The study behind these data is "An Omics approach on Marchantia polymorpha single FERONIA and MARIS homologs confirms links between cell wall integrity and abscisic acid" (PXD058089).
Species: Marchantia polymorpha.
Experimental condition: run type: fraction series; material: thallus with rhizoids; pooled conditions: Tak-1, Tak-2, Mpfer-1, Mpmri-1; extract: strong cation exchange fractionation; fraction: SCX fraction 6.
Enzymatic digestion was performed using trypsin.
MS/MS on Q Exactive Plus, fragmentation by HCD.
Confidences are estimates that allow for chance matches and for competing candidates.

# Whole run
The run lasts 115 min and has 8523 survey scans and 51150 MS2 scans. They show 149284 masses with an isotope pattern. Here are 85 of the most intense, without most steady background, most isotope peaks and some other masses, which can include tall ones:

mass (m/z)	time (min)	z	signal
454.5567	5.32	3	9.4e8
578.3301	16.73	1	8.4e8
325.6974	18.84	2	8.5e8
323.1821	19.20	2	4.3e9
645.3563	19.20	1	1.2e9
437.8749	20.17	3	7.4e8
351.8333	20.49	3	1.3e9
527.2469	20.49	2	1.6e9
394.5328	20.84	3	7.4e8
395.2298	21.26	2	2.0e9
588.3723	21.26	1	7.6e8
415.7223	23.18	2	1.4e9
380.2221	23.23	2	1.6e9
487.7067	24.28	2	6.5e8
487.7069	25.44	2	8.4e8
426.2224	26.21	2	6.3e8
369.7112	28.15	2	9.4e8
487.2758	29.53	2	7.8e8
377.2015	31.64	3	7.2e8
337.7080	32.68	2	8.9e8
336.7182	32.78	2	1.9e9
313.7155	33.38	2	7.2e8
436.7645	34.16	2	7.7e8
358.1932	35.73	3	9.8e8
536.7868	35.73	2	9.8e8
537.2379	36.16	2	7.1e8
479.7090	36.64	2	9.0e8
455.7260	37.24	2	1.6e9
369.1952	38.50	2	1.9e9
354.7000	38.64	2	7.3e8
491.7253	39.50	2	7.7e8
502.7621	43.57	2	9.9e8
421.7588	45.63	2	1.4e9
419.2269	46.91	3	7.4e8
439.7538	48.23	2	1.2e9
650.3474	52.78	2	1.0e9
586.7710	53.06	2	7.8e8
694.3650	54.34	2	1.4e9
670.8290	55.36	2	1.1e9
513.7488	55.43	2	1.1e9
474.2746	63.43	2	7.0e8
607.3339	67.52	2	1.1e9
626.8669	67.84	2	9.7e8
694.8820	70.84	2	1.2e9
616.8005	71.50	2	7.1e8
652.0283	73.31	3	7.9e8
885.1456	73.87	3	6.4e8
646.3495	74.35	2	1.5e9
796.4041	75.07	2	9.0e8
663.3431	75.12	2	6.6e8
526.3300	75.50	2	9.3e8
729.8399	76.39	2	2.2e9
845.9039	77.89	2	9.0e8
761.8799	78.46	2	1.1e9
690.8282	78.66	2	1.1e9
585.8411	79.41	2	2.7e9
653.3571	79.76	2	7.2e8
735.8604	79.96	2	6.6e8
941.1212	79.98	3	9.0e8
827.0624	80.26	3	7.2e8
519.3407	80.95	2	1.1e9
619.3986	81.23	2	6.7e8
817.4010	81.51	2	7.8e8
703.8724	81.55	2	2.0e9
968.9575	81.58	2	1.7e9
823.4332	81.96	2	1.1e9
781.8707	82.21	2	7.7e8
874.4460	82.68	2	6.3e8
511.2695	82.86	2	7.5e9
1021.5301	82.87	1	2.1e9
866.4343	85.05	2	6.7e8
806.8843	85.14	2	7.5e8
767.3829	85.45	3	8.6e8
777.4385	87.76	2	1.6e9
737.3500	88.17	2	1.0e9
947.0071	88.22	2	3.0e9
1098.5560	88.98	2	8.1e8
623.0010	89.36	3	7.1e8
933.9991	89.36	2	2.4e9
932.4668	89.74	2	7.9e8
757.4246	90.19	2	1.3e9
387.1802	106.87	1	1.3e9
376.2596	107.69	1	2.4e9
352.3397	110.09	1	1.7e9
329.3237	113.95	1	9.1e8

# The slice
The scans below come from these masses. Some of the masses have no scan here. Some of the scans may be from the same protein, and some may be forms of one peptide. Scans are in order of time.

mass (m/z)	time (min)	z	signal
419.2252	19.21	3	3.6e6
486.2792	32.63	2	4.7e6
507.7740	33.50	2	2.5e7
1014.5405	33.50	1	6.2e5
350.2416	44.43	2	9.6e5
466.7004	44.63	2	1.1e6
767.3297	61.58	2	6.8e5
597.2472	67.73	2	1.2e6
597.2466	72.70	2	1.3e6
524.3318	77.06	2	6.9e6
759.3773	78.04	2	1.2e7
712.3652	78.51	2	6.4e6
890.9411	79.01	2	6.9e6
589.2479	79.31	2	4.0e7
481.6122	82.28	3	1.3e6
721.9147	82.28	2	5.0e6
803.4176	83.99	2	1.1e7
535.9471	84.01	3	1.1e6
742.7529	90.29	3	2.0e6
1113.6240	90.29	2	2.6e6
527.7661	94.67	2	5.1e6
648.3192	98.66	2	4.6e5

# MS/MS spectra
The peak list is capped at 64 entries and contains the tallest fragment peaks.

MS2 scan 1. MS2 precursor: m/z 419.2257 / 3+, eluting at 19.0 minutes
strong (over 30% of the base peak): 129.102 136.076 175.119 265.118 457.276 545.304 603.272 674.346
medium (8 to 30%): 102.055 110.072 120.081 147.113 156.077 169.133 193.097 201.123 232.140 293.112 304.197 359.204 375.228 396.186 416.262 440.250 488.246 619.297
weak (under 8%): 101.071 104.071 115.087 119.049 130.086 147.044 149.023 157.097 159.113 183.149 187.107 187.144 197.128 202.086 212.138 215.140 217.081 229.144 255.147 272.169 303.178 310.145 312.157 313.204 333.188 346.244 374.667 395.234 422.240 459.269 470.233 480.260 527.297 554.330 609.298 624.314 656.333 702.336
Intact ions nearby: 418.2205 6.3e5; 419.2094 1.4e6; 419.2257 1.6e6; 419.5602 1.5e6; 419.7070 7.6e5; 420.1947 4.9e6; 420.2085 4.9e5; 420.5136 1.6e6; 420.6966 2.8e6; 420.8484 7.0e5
Best hit: KTVQPVDESPR
Match confidence: almost certain, 99%
Lower-ranked matches: none
Fragment annotation: y1 (175.119) | y2 (272.169) | y3 (359.204) | y4 (488.246) | y5 (603.272) | y6 (702.336) | b4 (457.276) | b4^2+ (229.144) | b5 (554.330) | y2-NH3 (255.147) | y4-H2O (470.233) | b2-H2O (212.138) | b4-NH3 (440.250) | int(PVD) (312.157) | immonium Q (101.071) | immonium E (102.055)

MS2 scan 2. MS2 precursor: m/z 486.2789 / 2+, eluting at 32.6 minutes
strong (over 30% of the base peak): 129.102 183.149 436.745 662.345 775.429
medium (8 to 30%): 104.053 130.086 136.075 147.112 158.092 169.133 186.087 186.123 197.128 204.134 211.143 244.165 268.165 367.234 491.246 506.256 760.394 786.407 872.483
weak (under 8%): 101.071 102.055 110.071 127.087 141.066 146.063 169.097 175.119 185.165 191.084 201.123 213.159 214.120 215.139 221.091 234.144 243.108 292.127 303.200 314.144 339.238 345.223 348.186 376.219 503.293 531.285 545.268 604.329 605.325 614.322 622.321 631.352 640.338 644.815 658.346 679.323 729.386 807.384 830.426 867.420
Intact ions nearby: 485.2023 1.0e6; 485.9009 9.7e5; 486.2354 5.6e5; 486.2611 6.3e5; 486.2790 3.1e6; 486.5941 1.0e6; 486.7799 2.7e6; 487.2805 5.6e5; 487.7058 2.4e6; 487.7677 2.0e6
Best hit: VPLGVGTNSK
Match confidence: almost certain, 99%
Lower-ranked matches: none
Fragment annotation: y1 (147.112) | y2 (234.144) | y3 (348.186) | y5 (506.256) | y6 (605.325) | y7 (662.345) | y8 (775.429) | y9 (872.483) | y9^2+ (436.745) | b2 (197.128) | b4 (367.234) | y1-H2O (129.102) | y1-NH3 (130.086) | a2 (169.133) | a4 (339.238) | int(PL-CO) (183.149) | int(PL) (211.143) | int(GVG) (214.120) | int(PLG) (268.165)

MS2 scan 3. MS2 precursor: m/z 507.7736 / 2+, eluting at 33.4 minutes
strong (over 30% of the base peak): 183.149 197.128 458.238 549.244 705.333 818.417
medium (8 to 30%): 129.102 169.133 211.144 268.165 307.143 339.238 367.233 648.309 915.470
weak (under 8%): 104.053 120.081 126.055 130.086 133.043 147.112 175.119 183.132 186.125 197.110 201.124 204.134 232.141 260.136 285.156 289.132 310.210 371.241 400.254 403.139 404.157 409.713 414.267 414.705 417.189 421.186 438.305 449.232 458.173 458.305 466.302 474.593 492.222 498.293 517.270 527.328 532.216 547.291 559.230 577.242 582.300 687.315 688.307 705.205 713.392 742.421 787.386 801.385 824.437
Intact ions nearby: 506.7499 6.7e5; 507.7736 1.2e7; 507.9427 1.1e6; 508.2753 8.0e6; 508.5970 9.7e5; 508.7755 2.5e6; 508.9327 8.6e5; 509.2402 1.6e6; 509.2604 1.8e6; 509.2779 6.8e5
Best hit: VPIGVGANC[Carbamidomethyl]K
Match confidence: almost certain, 99%
Lower-ranked matches: none
Fragment annotation: y1 (147.112) | y2 (307.143) | y3 (421.186) | y4 (492.222) | y5 (549.244) | y6 (648.309) | y7 (705.333) | y8 (818.417) | y8^2+ (409.713) | y9 (915.470) | y9^2+ (458.238) | b2 (197.128) | b3 (310.210) | b4 (367.233) | b5 (466.302) | y1-H2O (129.102) | y1-NH3 (130.086) | y2-H2O (289.132) | y3-NH3 (404.157) | y5-NH3 (532.216) | y7-NH3 (688.307) | y8-NH3 (801.385) | a2 (169.133) | a4 (339.238) | a5 (438.305) | int(PI-CO) (183.149) | int(PI) (211.144) | int(PIG) (268.165) | int(GVGA) (285.156) | int(GANC[Carbamidomethyl]) (403.139) | immonium C(cam) (133.043)

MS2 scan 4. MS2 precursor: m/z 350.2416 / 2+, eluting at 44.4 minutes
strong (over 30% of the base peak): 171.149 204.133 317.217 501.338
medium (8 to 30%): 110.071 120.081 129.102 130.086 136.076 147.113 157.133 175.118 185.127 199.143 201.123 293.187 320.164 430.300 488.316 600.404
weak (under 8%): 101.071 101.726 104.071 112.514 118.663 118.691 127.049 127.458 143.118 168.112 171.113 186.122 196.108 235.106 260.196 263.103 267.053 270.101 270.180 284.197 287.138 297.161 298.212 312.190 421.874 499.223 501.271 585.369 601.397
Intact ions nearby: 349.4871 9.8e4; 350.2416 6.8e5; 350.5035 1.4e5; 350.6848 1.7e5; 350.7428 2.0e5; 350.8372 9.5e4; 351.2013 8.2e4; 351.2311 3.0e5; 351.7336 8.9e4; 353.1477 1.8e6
Best hit: VVAILGK
Match confidence: highly likely, 95%
Lower-ranked matches: none
Fragment annotation: y1 (147.113) | y2 (204.133) | y3 (317.217) | y4 (430.300) | y5 (501.338) | y6 (600.404) | b2 (199.143) | b3 (270.180) | y1-H2O (129.102) | y1-NH3 (130.086) | y2-H2O (186.122) | a2 (171.149) | int(VA-CO) (143.118) | int(AI-CO) (157.133) | int(VA) (171.113) | int(AI) (185.127) | int(VAI) (284.197) | int(AIL) (298.212)

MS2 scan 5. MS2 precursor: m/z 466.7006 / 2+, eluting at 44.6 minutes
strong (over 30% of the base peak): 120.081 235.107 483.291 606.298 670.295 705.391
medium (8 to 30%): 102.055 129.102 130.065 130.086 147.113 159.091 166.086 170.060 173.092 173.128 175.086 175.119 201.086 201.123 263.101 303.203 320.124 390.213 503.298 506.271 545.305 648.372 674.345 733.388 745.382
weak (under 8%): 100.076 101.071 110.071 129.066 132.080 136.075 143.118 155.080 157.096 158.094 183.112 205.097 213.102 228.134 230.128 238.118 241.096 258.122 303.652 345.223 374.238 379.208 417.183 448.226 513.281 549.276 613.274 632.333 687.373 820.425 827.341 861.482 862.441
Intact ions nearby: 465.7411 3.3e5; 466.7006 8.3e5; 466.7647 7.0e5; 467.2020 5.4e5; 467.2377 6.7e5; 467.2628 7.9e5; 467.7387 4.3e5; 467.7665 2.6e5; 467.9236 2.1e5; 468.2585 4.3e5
Best hit: DFGM[Oxidation]SGFR
Match confidence: highly likely, 95%
Lower-ranked matches: none
Fragment annotation: y1 (175.119) | y3 (379.208) | y5 (613.274) | y6 (670.295) | b2 (263.101) | b3 (320.124) | y1-NH3 (158.094) | y4-H2O (448.226) | y5-CH4SO (549.276) | y6-CH4SO (606.298) | a2 (235.107) | immonium F (120.081)

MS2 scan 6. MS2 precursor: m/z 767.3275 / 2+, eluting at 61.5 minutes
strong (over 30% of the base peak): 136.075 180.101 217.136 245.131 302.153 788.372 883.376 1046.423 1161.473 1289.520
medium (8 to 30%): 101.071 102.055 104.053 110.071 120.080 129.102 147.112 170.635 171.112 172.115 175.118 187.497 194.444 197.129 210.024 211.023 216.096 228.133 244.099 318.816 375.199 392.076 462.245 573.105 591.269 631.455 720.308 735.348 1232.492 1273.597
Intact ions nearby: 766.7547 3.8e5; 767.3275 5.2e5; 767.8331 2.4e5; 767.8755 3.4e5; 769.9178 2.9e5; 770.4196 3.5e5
Best hit: MLGADYYETDAER
Match confidence: almost certain, 99%
Lower-ranked matches: none
Fragment annotation: y1 (175.118) | y3 (375.199) | y5 (591.269) | y6 (720.308) | y7 (883.376) | y8 (1046.423) | y9 (1161.473) | y10 (1232.492) | y11 (1289.520) | b2 (245.131) | b3 (302.153) | a2 (217.136) | int(LG) (171.112) | immonium E (102.055) | immonium M (104.053) | immonium Y (136.075)

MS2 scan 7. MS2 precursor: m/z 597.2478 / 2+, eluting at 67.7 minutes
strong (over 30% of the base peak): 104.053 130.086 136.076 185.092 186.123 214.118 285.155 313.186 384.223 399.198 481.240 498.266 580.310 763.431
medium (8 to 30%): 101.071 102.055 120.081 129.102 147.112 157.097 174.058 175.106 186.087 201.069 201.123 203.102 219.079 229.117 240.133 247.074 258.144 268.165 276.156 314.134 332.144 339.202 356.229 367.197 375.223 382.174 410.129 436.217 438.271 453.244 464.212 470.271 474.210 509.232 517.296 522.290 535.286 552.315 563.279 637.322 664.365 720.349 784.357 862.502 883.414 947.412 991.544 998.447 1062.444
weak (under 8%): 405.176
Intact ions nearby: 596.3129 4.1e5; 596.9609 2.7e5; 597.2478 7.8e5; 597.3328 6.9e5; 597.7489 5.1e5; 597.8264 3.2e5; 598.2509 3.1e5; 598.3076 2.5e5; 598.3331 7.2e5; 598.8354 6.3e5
Best hit: MDYM[Oxidation]DFVEK
Match confidence: almost certain, 99%
Lower-ranked matches: none
Fragment annotation: y1 (147.112) | y2 (276.156) | y3 (375.223) | y4 (522.290) | y5 (637.322) | y6 (784.357) | y7 (947.412) | y7^2+ (474.210) | y8 (1062.444) | b2 (247.074) | y1-H2O (129.102) | y1-NH3 (130.086) | y2-H2O (258.144) | y7-CH4SO (883.414) | y8-CH4SO (998.447) | a2 (219.079) | immonium E (102.055) | immonium M (104.053) | immonium F (120.081) | immonium Y (136.076)
Likely co-fragmented peptide: TTEVVFEQLK (2+, m/z 597.32): b2 (203.102) | b3 (332.144) | y4 (517.296) | y5 (664.365) | y6 (763.431) | y7 (862.502) | y8 (991.544)

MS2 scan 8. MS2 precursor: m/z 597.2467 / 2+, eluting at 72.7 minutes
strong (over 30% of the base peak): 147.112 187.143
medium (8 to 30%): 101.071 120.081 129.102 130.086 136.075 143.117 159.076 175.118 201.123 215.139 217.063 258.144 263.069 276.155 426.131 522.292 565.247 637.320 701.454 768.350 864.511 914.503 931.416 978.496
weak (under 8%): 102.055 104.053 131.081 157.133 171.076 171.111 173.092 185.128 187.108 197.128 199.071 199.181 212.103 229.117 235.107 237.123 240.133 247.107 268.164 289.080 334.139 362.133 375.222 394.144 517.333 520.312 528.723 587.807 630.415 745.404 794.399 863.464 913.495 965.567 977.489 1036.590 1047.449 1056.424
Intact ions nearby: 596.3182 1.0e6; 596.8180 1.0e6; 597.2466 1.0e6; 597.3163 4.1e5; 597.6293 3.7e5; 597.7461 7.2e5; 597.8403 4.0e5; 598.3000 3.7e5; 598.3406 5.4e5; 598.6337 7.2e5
Same precursor as scan 7, but 5 min later. A modification may sit on another residue here, which would move the fragments between the two sites. Recurring here: scan 7's y1, y2, y3, y4 and y5.
Best hit: M[Oxidation]DYMDFVEK
Match confidence: almost certain, 99%
Lower-ranked matches: none
Fragment annotation: y1 (147.112) | y2 (276.155) | y3 (375.222) | y4 (522.292) | y5 (637.320) | y6 (768.350) | y7 (931.416) | b2 (263.069) | b3 (426.131) | y1-H2O (129.102) | y1-NH3 (130.086) | y2-H2O (258.144) | b2-CH4SO (199.071) | b3-CH4SO (362.133) | parent-CH4SO^2+ (565.247) | int(MDF) (394.144) | immonium E (102.055) | immonium M (104.053) | immonium F (120.081) | immonium Y (136.075)
Likely co-fragmented peptide: ASATYALGTLVK (2+, m/z 597.84): b2 (159.076) | y5 (517.333) | y6 (630.415) | y7 (701.454) | y8 (864.511) | y9 (965.567)

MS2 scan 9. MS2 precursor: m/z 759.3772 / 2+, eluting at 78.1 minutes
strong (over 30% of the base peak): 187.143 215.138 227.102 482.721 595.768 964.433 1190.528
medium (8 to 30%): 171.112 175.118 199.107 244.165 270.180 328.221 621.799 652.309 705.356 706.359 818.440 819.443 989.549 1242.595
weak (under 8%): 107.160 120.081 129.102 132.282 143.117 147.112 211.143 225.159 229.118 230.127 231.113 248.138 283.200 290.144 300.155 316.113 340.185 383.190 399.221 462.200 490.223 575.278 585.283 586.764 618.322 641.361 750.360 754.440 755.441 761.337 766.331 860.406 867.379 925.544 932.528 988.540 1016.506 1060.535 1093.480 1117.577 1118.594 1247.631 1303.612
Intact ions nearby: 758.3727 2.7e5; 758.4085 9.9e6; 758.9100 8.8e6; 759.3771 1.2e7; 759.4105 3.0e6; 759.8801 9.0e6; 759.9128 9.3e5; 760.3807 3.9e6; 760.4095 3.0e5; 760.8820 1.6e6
Best hit: TLLPEPTFEAEDR
Match confidence: almost certain, 99%
Lower-ranked matches: none
Fragment annotation: y1 (175.118) | y2 (290.144) | y4 (490.223) | y6 (766.331) | y7 (867.379) | y8 (964.433) | y8^2+ (482.721) | y9 (1093.480) | y10 (1190.528) | y10^2+ (595.768) | y11 (1303.612) | y11^2+ (652.309) | b2 (215.138) | b3 (328.221) | y10-H2O^2+ (586.764) | a2 (187.143) | int(PT-CO) (171.112) | int(PT) (199.107) | int(LP) (211.143) | int(PE) (227.102) | int(AED) (316.113) | int(LPE) (340.185) | immonium F (120.081)
Likely co-fragmented peptide: QFPEGVVDAAEEAR (2+, m/z 759.36): y5 (575.278) | y7 (761.337) | y8 (860.406) | y12 (1242.595)

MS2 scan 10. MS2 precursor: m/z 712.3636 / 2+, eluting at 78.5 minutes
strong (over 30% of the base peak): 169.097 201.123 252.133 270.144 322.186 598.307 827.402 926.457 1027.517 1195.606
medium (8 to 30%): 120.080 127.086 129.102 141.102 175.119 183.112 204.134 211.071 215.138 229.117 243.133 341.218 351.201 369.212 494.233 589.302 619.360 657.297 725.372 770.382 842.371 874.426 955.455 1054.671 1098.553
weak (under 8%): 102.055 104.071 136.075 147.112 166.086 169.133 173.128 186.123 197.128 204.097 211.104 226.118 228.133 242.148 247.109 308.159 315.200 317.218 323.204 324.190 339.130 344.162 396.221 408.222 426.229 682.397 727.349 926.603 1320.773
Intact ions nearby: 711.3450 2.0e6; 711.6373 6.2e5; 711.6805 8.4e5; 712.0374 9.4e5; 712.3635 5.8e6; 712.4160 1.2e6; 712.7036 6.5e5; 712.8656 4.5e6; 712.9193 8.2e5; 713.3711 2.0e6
Best hit: EVPATVGLYGDFR
Match confidence: almost certain, 99%
Lower-ranked matches: none
Fragment annotation: y1 (175.119) | y2 (322.186) | y4 (494.233) | y5 (657.297) | y6 (770.382) | y7 (827.402) | y9 (1027.517) | y10 (1098.553) | y11 (1195.606) | y11^2+ (598.307) | b2 (229.117) | y11-H2O^2+ (589.302) | b2-H2O (211.104) | b3-H2O (308.159) | a1 (102.055) | a2 (201.123) | int(PA-CO) (141.102) | int(PA) (169.097) | int(VP-CO) (169.133) | int(VP) (197.128) | int(PAT-H2O) (252.133) | int(PAT) (270.144) | int(VPAT) (369.212) | immonium F (120.080) | immonium Y (136.075)

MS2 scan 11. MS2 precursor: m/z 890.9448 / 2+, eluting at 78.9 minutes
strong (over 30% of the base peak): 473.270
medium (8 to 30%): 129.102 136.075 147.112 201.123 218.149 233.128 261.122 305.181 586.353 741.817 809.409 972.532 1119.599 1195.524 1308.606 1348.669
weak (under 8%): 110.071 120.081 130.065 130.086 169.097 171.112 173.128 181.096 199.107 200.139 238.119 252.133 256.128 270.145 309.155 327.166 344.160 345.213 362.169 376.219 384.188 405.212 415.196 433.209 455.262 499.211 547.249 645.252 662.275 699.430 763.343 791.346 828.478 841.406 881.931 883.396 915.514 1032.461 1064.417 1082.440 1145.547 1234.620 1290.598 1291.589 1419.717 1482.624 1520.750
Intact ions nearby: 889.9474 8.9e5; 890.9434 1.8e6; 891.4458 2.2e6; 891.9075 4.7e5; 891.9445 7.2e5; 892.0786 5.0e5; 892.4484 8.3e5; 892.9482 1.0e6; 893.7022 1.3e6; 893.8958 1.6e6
Best hit: YPTANDFGSEIIPASAK
Match confidence: almost certain, 99%
Lower-ranked matches: none
Fragment annotation: y1 (147.112) | y2 (218.149) | y3 (305.181) | y4 (376.219) | y5 (473.270) | y6 (586.353) | y7 (699.430) | y8 (828.478) | y9 (915.514) | y10 (972.532) | y11 (1119.599) | y12 (1234.620) | y13 (1348.669) | y14 (1419.717) | y15 (1520.750) | y16^2+ (809.409) | b2 (261.122) | b3 (362.169) | b4 (433.209) | b5 (547.249) | b6 (662.275) | b10 (1082.440) | b11 (1195.524) | b12 (1308.606) | y1-H2O (129.102) | y1-NH3 (130.086) | y2-H2O (200.139) | y2-NH3 (201.123) | y5-H2O (455.262) | b3-H2O (344.160) | b4-H2O (415.196) | b6-NH3 (645.252) | b12-H2O (1290.598) | b12-NH3 (1291.589) | a2 (233.128) | a4 (405.212) | parent-H2O^2+ (881.931) | int(PA) (169.097) | int(PT-CO) (171.112) | int(PT-H2O) (181.096) | int(PT) (199.107) | int(PAS-H2O) (238.119) | int(PTA-H2O) (252.133) | int(PAS) (256.128) | int(PTA) (270.145) | int(PASA) (327.166) | int(PTAN) (384.188) | int(PTAND) (499.211) | immonium F (120.081) | immonium Y (136.075)

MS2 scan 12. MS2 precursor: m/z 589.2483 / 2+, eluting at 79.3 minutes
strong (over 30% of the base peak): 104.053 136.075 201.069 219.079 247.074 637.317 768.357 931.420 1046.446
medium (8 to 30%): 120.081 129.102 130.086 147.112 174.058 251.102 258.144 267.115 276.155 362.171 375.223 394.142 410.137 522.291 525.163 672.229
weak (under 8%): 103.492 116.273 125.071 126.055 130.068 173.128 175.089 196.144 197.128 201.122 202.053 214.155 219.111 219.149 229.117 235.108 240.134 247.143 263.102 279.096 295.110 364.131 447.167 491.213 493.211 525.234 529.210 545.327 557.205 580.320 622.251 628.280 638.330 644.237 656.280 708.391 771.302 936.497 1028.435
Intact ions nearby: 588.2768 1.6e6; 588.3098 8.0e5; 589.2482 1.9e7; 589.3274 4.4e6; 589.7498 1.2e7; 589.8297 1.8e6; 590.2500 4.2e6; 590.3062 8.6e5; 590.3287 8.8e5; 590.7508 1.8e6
Compared with scan 8, this peptide measures about 16.00 Da lighter. Recurring here: that scan's y1, y2, y3, y4, y5, y6 and y7. Shifted by that mass: that scan's b2 to 247.074, b3 to 410.137.
Best hit: MDYMDFVEK
Match confidence: almost certain, 99%
Lower-ranked matches: none
Fragment annotation: y1 (147.112) | y2 (276.155) | y3 (375.223) | y4 (522.291) | y5 (637.317) | y6 (768.357) | y7 (931.420) | y8 (1046.446) | b2 (247.074) | b3 (410.137) | y1-H2O (129.102) | y1-NH3 (130.086) | y2-H2O (258.144) | y8-H2O (1028.435) | a2 (219.079) | int(VE-CO) (201.122) | int(FV-CO) (219.149) | int(VE) (229.117) | int(DF-CO) (235.108) | int(FV) (247.143) | int(DY-CO) (251.102) | int(DF) (263.102) | int(YM-CO) (267.115) | int(DY) (279.096) | int(YM) (295.110) | int(DFV) (362.171) | int(MDF) (394.142) | int(DFVE) (491.213) | int(MDFV) (493.211) | int(DYMD) (525.163) | int(YMDF) (557.205) | immonium M (104.053) | immonium F (120.081) | immonium Y (136.075)

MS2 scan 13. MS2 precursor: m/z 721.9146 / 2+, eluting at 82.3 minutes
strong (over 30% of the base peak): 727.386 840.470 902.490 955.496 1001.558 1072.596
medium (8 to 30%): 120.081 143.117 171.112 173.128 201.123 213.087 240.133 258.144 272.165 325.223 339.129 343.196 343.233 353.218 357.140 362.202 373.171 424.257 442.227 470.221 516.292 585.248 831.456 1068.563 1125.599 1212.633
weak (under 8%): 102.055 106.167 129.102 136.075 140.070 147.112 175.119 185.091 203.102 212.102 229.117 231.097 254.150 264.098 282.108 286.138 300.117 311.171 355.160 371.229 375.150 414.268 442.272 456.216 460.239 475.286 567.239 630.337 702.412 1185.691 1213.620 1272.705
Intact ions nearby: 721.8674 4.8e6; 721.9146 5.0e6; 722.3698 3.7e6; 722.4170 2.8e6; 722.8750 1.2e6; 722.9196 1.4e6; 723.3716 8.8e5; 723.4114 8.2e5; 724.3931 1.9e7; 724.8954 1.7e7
Best hit: VASIAVAENLLSQK
Match confidence: almost certain, 99%
Lower-ranked matches: none
Fragment annotation: y1 (147.112) | y3 (362.202) | y4 (475.286) | y6 (702.412) | y7 (831.456) | y8 (902.490) | y9 (1001.558) | y10 (1072.596) | y12 (1272.705) | b2 (171.112) | b3 (258.144) | b4 (371.229) | y1-H2O (129.102) | b3-H2O (240.133) | b4-H2O (353.218) | b5-H2O (424.257) | a2 (143.117) | a4 (343.233) | int(ASIA) (343.196) | immonium E (102.055)
Likely co-fragmented peptide: ETSGIDLPNPFPR (2+, m/z 721.87): y1 (175.119) | b2 (231.097) | b4 (375.150) | y4 (516.292) | y5 (630.337) | y6 (727.386) | y7 (840.470) | y8 (955.496) | y10 (1125.599) | y11 (1212.633)

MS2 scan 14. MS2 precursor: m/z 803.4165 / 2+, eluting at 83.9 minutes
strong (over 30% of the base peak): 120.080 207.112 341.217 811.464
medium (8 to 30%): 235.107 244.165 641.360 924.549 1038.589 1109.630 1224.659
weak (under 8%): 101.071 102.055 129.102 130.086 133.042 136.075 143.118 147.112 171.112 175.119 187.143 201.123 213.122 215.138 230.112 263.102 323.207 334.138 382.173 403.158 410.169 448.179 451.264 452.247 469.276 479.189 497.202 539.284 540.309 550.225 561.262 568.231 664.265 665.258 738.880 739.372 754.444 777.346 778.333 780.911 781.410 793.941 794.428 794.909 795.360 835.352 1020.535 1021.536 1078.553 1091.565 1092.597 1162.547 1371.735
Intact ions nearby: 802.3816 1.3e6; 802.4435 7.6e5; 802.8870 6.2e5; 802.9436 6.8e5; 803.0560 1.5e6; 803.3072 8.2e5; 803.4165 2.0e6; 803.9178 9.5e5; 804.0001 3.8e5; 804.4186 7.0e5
Best hit: SFFDANLGLTAQPPK
Match confidence: almost certain, 99%
Lower-ranked matches: none
Fragment annotation: y1 (147.112) | y2 (244.165) | y3 (341.217) | y4 (469.276) | y5 (540.309) | y6 (641.360) | y7 (754.444) | y8 (811.464) | y9 (924.549) | y10 (1038.589) | y11 (1109.630) | y12 (1224.659) | y13 (1371.735) | b2 (235.107) | b3 (382.173) | b4 (497.202) | b5 (568.231) | b7 (795.360) | y1-H2O (129.102) | y1-NH3 (130.086) | y3-H2O (323.207) | y4-H2O (451.264) | y4-NH3 (452.247) | y11-NH3 (1092.597) | b4-H2O (479.189) | b5-H2O (550.225) | b6-H2O (664.265) | b6-NH3 (665.258) | b7-H2O (777.346) | b7-NH3 (778.333) | b8-NH3 (835.352) | a2 (207.112) | parent-NH3^2+ (794.909) | int(LG-CO) (143.118) | int(LG) (171.112) | int(LT-CO) (187.143) | int(LT) (215.138) | int(FD) (263.102) | int(FDA) (334.138) | int(FFD) (410.169) | int(FDAN) (448.179) | immonium Q (101.071) | immonium F (120.080)

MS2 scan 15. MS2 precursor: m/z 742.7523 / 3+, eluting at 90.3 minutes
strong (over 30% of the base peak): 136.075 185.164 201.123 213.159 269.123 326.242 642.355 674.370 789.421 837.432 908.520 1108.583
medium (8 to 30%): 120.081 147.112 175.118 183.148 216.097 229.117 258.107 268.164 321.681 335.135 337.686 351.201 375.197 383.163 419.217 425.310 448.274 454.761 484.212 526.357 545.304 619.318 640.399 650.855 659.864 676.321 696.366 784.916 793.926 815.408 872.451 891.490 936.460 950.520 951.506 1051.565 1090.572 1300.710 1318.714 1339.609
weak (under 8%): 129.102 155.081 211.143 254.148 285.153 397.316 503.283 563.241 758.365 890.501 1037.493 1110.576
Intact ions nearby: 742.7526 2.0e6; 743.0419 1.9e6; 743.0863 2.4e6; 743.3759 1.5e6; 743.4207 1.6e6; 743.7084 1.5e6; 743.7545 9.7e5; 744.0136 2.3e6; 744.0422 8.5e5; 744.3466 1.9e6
Best hit: VLLVTNPGNPLGTLYPESTLK
Match confidence: almost certain, 99%
Lower-ranked matches: none
Fragment annotation: y1 (147.112) | y4 (448.274) | y6 (674.370) | y6^2+ (337.686) | y7 (837.432) | y7^2+ (419.217) | y8 (950.520) | y9 (1051.565) | y10 (1108.583) | y12 (1318.714) | y12^2+ (659.864) | y15^2+ (793.926) | b2 (213.159) | b3 (326.242) | b4 (425.310) | b5 (526.357) | b6 (640.399) | b9 (908.520) | y1-H2O (129.102) | y10-H2O (1090.572) | y12-H2O (1300.710) | y12-H2O^2+ (650.855) | y15-H2O^2+ (784.916) | b9-H2O (890.501) | b9-NH3 (891.490) | a2 (185.164) | a4 (397.316) | int(PG) (155.081) | int(PL-CO) (183.148) | int(VT) (201.123) | int(PL) (211.143) | int(TN) (216.097) | int(PLG) (268.164) | int(NPG) (269.123) | int(NPGN) (383.163) | immonium Y (136.075)

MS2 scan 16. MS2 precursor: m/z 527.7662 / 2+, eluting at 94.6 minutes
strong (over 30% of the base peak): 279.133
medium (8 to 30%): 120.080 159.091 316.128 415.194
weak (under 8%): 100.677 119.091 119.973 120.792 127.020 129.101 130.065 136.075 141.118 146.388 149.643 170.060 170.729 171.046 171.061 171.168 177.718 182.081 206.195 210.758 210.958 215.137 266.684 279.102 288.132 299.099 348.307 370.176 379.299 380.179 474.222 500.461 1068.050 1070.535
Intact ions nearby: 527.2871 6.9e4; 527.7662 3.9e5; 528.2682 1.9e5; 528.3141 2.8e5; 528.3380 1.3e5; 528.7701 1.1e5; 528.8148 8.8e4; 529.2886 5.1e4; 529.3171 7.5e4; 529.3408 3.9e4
Best hit: WEVFLTPY
Match confidence: almost certain, 99%
Lower-ranked matches: none
Fragment annotation: y1 (182.081) | y2 (279.133) | y3 (380.179) | b2 (316.128) | b3 (415.194) | a2 (288.132) | int(LT) (215.137) | immonium F (120.080) | immonium Y (136.075) | immonium W (159.091)

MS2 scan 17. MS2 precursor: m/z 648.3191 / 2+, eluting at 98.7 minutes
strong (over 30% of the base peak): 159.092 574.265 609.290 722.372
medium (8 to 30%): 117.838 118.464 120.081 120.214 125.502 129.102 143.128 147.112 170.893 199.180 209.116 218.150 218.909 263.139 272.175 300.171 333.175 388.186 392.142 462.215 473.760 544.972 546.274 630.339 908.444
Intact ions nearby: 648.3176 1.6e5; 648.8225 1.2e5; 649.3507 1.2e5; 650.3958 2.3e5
Best hit: [Gln->pyro-Glu]-QYLWLFEDAK
Match confidence: almost certain, 99%
Lower-ranked matches: none
Fragment annotation: y1 (147.112) | y2 (218.150) | y3 (333.175) | y4 (462.215) | y5 (609.290) | y6 (722.372) | y7 (908.444) | b3 (388.186) | b4 (574.265) | y1-H2O (129.102) | a4 (546.274) | int(LW-CO) (272.175) | int(LW) (300.171) | int(FED) (392.142) | immonium F (120.081) | immonium W (159.092)

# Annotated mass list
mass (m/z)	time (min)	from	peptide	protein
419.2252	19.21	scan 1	KTVQPVDESPR	glucose-1-phosphate adenylyltransferase (A0A176VWH1)
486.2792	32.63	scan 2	VPLGVGTNSK	a variant or close relative of glucose-1-phosphate adenylyltransferase (A0A176VWH1)
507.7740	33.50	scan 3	VPIGVGANC[Carbamidomethyl]K	glucose-1-phosphate adenylyltransferase (A0A176VWH1)
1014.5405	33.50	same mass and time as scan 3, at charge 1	VPIGVGANC[Carbamidomethyl]K	glucose-1-phosphate adenylyltransferase (A0A176VWH1)
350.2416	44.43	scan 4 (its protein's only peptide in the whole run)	VVAILGK	DIS3-like exonuclease 2 (A0AAF6BKK2) (rests on one peptide)
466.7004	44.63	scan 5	DFGM[Oxidation]SGFR	Aminotransferase class I/classII large domain-containing protein (A0AAF6AR45)
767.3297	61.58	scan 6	MLGADYYETDAER	glucose-1-phosphate adenylyltransferase (A0A176VWH1)
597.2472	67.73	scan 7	MDYM[Oxidation]DFVEK	glucose-1-phosphate adenylyltransferase (A0A176VWH1)
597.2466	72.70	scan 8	M[Oxidation]DYMDFVEK	glucose-1-phosphate adenylyltransferase (A0A176VWH1)
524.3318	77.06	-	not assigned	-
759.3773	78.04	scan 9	TLLPEPTFEAEDR	Aminotransferase class I/classII large domain-containing protein (A0AAF6AR45)
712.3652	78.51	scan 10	EVPATVGLYGDFR	Aminotransferase class I/classII large domain-containing protein (A0AAF6AR45)
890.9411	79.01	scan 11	YPTANDFGSEIIPASAK	glucose-1-phosphate adenylyltransferase (A0A176VWH1)
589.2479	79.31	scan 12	MDYMDFVEK	glucose-1-phosphate adenylyltransferase (A0A176VWH1)
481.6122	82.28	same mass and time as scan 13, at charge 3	VASIAVAENLLSQK	Aminotransferase class I/classII large domain-containing protein (A0AAF6AR45)
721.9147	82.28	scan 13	VASIAVAENLLSQK	Aminotransferase class I/classII large domain-containing protein (A0AAF6AR45)
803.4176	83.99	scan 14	SFFDANLGLTAQPPK	glucose-1-phosphate adenylyltransferase (A0A176VWH1)
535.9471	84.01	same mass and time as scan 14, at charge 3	SFFDANLGLTAQPPK	glucose-1-phosphate adenylyltransferase (A0A176VWH1)
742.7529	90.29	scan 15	VLLVTNPGNPLGTLYPESTLK	Aminotransferase class I/classII large domain-containing protein (A0AAF6AR45)
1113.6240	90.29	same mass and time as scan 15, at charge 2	VLLVTNPGNPLGTLYPESTLK	Aminotransferase class I/classII large domain-containing protein (A0AAF6AR45)
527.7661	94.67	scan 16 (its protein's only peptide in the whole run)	WEVFLTPY	Dirigent protein (A0A176VC58) (rests on one peptide)
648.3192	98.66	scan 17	[Gln->pyro-Glu]-QYLWLFEDAK	glucose-1-phosphate adenylyltransferase (A0A176VWH1)

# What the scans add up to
- Scans 1, 2, 3, 6, 7, 8, 11, 12, 14 and 17: 8 peptides of glucose-1-phosphate adenylyltransferase (AXG93_4080s1120, A0A176VWH1) or of its close relatives.
- Scans 5, 9, 10, 13 and 15: 5 peptides of Aminotransferase class I/classII large domain-containing protein (Mp_1g17180, A0AAF6AR45). These scans cover residues 86-98, 205-225, 262-275, 290-297 and 383-395 of its 461 residues.